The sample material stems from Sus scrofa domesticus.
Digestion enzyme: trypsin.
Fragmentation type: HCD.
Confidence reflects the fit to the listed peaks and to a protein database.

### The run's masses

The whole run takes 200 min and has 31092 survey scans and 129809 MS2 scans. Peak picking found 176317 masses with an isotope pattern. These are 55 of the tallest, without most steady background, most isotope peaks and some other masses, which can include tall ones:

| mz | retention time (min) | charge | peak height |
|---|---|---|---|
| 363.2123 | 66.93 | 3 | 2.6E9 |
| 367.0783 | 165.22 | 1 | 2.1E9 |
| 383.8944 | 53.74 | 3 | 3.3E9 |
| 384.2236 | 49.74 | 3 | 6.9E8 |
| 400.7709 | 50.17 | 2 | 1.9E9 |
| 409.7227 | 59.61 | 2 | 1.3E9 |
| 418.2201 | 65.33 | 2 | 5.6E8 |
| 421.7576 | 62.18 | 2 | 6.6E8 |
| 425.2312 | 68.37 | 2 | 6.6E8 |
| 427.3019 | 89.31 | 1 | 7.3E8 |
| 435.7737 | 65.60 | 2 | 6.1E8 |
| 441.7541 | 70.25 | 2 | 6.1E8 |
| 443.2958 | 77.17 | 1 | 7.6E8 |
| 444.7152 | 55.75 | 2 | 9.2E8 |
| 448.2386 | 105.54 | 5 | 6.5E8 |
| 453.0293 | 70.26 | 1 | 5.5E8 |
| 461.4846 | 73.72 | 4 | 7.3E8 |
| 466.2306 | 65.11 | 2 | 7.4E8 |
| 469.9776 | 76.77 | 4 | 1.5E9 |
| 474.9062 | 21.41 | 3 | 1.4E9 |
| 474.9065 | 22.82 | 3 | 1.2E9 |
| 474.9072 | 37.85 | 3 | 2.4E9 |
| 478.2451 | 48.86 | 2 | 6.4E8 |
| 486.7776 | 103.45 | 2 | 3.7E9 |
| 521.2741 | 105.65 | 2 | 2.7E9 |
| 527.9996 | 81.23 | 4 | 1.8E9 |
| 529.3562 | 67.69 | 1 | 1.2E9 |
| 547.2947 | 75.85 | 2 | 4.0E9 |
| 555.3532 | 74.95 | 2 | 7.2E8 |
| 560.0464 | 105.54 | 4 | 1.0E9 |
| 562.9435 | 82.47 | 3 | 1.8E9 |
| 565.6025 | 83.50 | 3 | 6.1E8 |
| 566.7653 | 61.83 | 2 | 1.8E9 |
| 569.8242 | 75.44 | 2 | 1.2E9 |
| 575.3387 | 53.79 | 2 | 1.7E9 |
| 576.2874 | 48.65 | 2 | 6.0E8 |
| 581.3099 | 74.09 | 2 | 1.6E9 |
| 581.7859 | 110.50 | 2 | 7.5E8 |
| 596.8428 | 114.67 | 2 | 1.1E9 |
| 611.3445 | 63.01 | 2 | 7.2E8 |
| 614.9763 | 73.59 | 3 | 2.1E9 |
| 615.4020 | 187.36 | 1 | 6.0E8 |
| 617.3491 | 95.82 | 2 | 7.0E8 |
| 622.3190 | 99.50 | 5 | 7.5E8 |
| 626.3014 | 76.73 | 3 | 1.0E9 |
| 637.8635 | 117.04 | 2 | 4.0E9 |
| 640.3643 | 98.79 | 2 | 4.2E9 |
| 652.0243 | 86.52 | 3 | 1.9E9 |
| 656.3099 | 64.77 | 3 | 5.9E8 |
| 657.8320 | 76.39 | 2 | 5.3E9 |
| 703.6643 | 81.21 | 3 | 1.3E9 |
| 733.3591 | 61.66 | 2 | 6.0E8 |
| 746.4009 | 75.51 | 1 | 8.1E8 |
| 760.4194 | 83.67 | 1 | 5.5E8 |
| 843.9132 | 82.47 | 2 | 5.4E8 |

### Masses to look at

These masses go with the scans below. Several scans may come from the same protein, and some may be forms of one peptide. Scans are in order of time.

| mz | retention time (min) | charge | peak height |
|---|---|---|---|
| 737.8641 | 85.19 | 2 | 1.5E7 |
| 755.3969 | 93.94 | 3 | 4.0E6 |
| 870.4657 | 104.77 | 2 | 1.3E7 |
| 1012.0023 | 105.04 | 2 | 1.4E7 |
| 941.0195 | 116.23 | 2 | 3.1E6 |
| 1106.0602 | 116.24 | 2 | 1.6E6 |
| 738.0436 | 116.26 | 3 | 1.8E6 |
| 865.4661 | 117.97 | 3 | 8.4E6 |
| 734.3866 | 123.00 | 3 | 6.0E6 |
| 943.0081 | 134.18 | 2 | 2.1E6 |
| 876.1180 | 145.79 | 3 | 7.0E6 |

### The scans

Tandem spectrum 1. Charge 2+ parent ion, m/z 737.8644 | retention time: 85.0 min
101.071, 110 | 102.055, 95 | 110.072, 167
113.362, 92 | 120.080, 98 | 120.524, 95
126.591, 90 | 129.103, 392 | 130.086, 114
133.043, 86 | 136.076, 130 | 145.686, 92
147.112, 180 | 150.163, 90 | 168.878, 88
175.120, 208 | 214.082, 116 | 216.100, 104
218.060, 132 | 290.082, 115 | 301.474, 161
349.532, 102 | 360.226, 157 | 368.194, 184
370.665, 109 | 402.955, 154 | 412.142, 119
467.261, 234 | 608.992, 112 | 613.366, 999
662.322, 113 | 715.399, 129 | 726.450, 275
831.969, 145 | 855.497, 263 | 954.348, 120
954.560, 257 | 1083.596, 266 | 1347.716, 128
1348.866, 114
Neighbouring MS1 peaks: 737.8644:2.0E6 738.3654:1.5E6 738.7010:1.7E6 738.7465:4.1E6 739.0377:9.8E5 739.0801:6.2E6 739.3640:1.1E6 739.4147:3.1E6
Assigned peaks: y1 at 147.112, y3 at 360.226, y6 at 613.366, y7 at 726.450, y8 at 855.497, y9 at 954.560, y10 at 1083.596, y1-18 at 129.103, y1-17 at 130.086, b3-18 at 214.082, int. PGVN at 368.194, int. PGVNV at 467.261, immonium E at 102.055, immonium C(cam) at 133.043
Sequence: SSGC(cam)EVELPGVNVK
Confidence: secure
Protein: PDZ domain-containing protein (A0A8D1PL61)

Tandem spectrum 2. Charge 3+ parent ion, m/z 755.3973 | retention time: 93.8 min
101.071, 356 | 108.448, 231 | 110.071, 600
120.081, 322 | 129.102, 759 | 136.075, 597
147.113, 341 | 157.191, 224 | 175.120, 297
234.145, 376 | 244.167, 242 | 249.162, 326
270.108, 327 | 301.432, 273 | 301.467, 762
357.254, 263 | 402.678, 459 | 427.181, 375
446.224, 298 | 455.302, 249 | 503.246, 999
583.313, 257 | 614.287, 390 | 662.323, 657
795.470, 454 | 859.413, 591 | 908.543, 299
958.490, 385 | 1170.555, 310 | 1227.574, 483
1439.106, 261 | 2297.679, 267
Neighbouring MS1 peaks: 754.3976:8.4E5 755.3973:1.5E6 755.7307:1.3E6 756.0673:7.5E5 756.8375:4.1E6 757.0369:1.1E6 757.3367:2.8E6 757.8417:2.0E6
Assigned peaks: y1 at 147.113, y2 at 234.145, y4 at 446.224, y5 at 503.246, y8 at 859.413, y9 at 958.490, y11 at 1170.555, y12 at 1227.574, y12^2+ at 614.287, b5 at 455.302, b9 at 795.470, b10 at 908.543, y1-18 at 129.102, int. GPD at 270.108, int. PDVD at 427.181, immonium Q at 101.071
Sequence: IKGGVPSVGLEGPDVDLQGPDSK
Confidence: secure
Protein: PDZ domain-containing protein (A0A8D1PL61)

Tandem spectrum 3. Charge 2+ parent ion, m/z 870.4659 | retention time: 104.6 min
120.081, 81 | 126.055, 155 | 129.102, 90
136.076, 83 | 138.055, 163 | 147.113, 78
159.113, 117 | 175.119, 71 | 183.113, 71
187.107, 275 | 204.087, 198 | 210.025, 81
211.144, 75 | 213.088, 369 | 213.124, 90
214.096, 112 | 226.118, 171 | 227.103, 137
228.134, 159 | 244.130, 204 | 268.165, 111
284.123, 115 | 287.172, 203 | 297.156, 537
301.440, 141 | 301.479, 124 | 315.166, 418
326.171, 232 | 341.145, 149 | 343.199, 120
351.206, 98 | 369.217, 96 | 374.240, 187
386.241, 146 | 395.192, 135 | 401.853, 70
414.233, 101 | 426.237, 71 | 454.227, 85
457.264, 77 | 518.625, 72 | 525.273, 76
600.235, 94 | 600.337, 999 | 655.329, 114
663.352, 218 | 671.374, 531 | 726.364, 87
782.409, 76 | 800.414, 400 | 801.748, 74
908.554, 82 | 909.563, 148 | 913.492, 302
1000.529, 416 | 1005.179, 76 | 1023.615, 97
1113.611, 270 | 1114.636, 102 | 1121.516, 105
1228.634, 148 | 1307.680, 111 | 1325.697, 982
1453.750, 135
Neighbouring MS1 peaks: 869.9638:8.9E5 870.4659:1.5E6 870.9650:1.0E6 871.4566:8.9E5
Assigned peaks: y1 at 147.113, y4 at 374.240, y6 at 600.337, y7 at 671.374, y8 at 800.414, y9 at 913.492, y10 at 1000.529, y11 at 1113.611, y12 at 1228.634, y13 at 1325.697, y13^2+ at 663.352, y15 at 1453.750, b2 at 187.107, b4 at 343.199, b5 at 414.233, y1-18 at 129.102, y8-18 at 782.409, y13-18 at 1307.680, b3-18 at 268.165, a2 at 159.113, a5 at 386.241, int. PD at 213.088, int. GAP at 226.118, int. PE at 227.103, int. VGA at 228.134, int. SVG at 244.130, int. APD at 284.123, int. SVGA at 315.166, int. PDL at 326.171, int. GAPD at 341.145, int. PEGGI at 454.227, int. PDLSLE at 655.329
Sequence: VSVGAPDLSLEAPEGGIK via the M+1 peak
Confidence: secure
Protein: PDZ domain-containing protein (A0A8D1PL61)

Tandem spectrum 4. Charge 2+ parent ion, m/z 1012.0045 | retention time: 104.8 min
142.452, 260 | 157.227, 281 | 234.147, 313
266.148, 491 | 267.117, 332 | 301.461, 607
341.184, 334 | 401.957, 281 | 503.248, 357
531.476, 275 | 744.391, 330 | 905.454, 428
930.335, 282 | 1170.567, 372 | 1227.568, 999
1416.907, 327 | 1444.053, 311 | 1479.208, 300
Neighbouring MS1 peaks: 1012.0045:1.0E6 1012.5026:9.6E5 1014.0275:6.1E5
Against scan 2, the neutral mass is about 241.18 Da lighter. Shared peaks include that scan's y2, y5 and y11.
Assigned peaks: y2 at 234.147, y5 at 503.248, y7 at 744.391, y11 at 1170.567, y18^2+ at 905.454, int. GVPS at 341.184
Sequence: GGVPSVGLEGPDVDLQGPDSK
Confidence: probable
Protein: PDZ domain-containing protein (A0A8D1PL61)

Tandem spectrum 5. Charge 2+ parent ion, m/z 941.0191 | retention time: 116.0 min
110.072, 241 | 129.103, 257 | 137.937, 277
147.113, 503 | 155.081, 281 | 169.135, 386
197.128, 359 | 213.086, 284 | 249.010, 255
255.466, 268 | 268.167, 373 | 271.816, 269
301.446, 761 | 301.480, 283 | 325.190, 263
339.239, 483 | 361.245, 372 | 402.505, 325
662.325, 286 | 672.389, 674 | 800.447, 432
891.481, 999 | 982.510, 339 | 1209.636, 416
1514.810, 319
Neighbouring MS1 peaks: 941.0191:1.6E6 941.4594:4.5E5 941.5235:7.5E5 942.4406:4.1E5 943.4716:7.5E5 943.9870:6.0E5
Assigned peaks: y1 at 147.113, y3 at 361.245, y6 at 672.389, y8 at 800.447, y16 at 1514.810, y19^2+ at 891.481, b2 at 197.128, b11 at 982.510, b14 at 1209.636, y1-18 at 129.103, a2 at 169.135, int. PG at 155.081, int. PD at 213.086, int. PGL at 268.167
Sequence: VPGLGGTGTLEVGAPDVTLK
Confidence: probable
Protein: PDZ domain-containing protein (A0A8D1PL61)

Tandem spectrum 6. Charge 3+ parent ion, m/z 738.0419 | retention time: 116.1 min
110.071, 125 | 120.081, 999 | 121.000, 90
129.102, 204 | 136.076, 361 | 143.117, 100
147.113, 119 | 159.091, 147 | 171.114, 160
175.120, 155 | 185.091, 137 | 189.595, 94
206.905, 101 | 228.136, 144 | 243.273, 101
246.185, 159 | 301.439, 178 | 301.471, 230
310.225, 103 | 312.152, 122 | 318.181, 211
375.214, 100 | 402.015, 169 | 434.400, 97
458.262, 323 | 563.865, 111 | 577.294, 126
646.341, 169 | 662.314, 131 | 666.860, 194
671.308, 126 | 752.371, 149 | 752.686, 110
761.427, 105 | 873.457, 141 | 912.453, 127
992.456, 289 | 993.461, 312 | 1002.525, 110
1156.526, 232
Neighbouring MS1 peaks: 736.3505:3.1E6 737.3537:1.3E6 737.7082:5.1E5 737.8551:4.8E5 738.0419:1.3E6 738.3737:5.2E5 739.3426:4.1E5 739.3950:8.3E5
Assigned peaks: y1 at 147.113, y2 at 246.185, y4 at 458.262, y6 at 646.341, y9 at 873.457, y10 at 1002.525, b8 at 671.308, b10 at 912.453, y1-18 at 129.102, b11-17 at 992.456, int. GGL at 228.136, b11-17 M+1 at 993.461
Sequence: AEGGGAEVQLPSLEGGLSTPDVK via the M+1 peak
Confidence: favoured
Not ruled out: IDHTGFSPHAAIYSTRPDVK (outside chance)
More than one sequence is compatible with the scan.
Protein: PDZ domain-containing protein (A0A8D1PL61), if the peptide is right

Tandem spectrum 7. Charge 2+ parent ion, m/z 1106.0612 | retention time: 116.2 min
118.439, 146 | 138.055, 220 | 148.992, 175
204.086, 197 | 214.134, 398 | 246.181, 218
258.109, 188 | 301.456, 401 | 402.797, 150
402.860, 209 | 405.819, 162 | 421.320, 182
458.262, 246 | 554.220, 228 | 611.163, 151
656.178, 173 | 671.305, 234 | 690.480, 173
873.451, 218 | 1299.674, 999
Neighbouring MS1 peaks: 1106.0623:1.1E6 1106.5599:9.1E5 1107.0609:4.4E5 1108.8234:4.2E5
Assigned peaks: y2 at 246.181, y4 at 458.262, y13 at 1299.674, b3 at 258.109, b8 at 671.305, b7-18 at 554.220
Sequence: AEGGGAEVQLPSLEGGLSTPDVK
Confidence: probable
Protein: PDZ domain-containing protein (A0A8D1PL61)

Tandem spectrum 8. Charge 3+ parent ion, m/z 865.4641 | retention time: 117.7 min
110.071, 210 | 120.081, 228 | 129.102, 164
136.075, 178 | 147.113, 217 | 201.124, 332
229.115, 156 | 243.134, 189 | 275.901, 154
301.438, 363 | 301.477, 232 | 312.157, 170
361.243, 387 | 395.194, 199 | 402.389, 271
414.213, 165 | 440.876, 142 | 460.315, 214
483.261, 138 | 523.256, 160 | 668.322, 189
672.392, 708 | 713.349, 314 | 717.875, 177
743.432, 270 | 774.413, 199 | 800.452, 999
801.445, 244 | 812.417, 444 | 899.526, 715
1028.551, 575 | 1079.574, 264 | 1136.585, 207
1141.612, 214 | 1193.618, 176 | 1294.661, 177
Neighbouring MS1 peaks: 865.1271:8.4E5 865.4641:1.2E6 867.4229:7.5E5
Assigned peaks: y1 at 147.113, y3 at 361.243, y4 at 460.315, y6 at 672.392, y7 at 743.432, y8 at 800.452, y9 at 899.526, y10 at 1028.551, b2 at 229.115, b7 at 713.349, b8 at 812.417, b11 at 1079.574, b12 at 1136.585, b13 at 1193.618, b14 at 1294.661, y1-18 at 129.102, b16-18^2+ at 717.875, b17-18^2+ at 774.413, a2 at 201.124, int. LE at 243.134
Sequence: VEGDGVRVPGLGGTGTLEVGAPDVTLK via the M+1 peak
Confidence: secure
Protein: PDZ domain-containing protein (A0A8D1PL61)

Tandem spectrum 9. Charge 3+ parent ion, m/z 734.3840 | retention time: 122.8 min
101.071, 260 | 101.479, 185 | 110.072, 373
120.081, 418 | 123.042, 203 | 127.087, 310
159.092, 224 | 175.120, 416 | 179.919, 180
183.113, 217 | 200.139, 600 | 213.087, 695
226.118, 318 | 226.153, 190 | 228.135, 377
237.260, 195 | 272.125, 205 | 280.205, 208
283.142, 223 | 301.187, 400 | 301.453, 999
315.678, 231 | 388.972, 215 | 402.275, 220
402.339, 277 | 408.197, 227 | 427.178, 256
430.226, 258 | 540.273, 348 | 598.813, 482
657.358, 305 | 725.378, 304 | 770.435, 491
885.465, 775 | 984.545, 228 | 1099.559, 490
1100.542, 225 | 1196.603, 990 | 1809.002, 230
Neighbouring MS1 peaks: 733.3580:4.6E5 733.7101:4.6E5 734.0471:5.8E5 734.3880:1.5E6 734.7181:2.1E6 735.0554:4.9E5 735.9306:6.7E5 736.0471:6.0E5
Assigned peaks: y3 at 301.187, y4 at 430.226, y6 at 657.358, y7 at 770.435, y8 at 885.465, y9 at 984.545, y10 at 1099.559, y11 at 1196.603, y11^2+ at 598.813, b3 at 283.142, b6 at 540.273, y2-18 at 226.153, y14-18^2+ at 725.378, a2 at 127.087, int. LN-28 at 200.139, int. PD at 213.087, int. PQ at 226.118, int. LN at 228.135, int. PDVD at 427.178, immonium Q at 101.071
Sequence: GPQLSGPPISAPDVDLNLEGPK
Confidence: probable
Protein: PDZ domain-containing protein (A0A8D1PL61)

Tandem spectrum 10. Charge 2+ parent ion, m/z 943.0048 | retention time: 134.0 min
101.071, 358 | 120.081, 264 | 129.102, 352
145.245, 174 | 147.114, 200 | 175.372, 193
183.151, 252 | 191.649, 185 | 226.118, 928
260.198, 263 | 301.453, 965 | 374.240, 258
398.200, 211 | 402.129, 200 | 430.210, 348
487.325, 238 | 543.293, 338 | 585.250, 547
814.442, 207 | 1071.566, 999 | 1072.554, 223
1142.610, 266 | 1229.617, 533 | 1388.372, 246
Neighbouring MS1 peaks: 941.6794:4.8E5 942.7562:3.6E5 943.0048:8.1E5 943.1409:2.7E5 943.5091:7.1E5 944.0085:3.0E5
Assigned peaks: y1 at 147.114, y2 at 260.198, y3 at 374.240, y4 at 487.325, y10 at 1071.566, y11 at 1142.610, y12 at 1229.617, b5 at 543.293, b8 at 814.442, y1-18 at 129.102, a2 at 183.151, int. PQ at 226.118, int. PQFG at 430.210, int. PGSDLD at 585.250, immonium Q at 101.071, immonium F at 120.081
Sequence: LPQFGISAPGSDLDINLK
Confidence: probable
Protein: PDZ domain-containing protein (A0A8D1PL61)

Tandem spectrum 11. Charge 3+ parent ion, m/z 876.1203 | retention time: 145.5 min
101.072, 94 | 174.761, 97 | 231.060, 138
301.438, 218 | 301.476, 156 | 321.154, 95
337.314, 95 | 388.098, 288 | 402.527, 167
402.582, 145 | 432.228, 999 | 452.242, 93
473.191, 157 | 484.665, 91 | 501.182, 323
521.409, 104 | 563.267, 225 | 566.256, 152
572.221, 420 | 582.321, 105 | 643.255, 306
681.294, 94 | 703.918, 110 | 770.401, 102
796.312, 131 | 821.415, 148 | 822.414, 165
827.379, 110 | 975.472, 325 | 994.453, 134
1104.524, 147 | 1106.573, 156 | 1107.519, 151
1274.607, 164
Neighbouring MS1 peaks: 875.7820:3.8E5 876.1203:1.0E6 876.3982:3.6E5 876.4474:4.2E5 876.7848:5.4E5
Assigned peaks: y4 at 432.228, y5 at 563.267, y9 at 975.472, y10 at 1104.524, y12 at 1274.607, b9 at 770.401, b13-18 at 1106.573, int. PGISVQ at 582.321, immonium Q at 101.072
Sequence: GPTTVGGSLPGISVQGLEGNLQMPGMK via the M+1 peak
Confidence: uncertain
Protein: PDZ domain-containing protein (A0A8D1PL61), if the peptide is right

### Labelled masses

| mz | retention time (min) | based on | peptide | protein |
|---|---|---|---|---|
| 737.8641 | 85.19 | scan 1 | SSGC(cam)EVELPGVNVK | PDZ domain-containing protein (A0A8D1PL61) |
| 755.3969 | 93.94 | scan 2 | IKGGVPSVGLEGPDVDLQGPDSK | PDZ domain-containing protein (A0A8D1PL61) |
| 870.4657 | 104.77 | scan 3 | VSVGAPDLSLEAPEGGIK via the M+1 peak | PDZ domain-containing protein (A0A8D1PL61) |
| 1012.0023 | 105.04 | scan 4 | GGVPSVGLEGPDVDLQGPDSK | PDZ domain-containing protein (A0A8D1PL61) |
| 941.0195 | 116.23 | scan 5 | VPGLGGTGTLEVGAPDVTLK | PDZ domain-containing protein (A0A8D1PL61) |
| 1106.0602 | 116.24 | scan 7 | AEGGGAEVQLPSLEGGLSTPDVK | PDZ domain-containing protein (A0A8D1PL61) |
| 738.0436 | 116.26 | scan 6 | AEGGGAEVQLPSLEGGLSTPDVK via the M+1 peak (uncertain) | PDZ domain-containing protein (A0A8D1PL61), if the peptide is right |
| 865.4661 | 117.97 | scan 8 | VEGDGVRVPGLGGTGTLEVGAPDVTLK via the M+1 peak | PDZ domain-containing protein (A0A8D1PL61) |
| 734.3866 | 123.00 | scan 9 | GPQLSGPPISAPDVDLNLEGPK | PDZ domain-containing protein (A0A8D1PL61) |
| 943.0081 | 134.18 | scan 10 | LPQFGISAPGSDLDINLK | PDZ domain-containing protein (A0A8D1PL61) |
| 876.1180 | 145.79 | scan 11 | GPTTVGGSLPGISVQGLEGNLQMPGMK via the M+1 peak (uncertain) | PDZ domain-containing protein (A0A8D1PL61), if the peptide is right |

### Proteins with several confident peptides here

- Scans 1, 2, 3, 4, 5, 7, 8, 9 and 10: 9 peptides of PDZ domain-containing protein (A0A8D1PL61). These scans cover residues 4940-4962, 4980-5002, 5070-5096, 5115-5132, 5138-5155, 5172-5193 and 5233-5246 of its 5620 residues. Scans 6 and 11 may belong here too.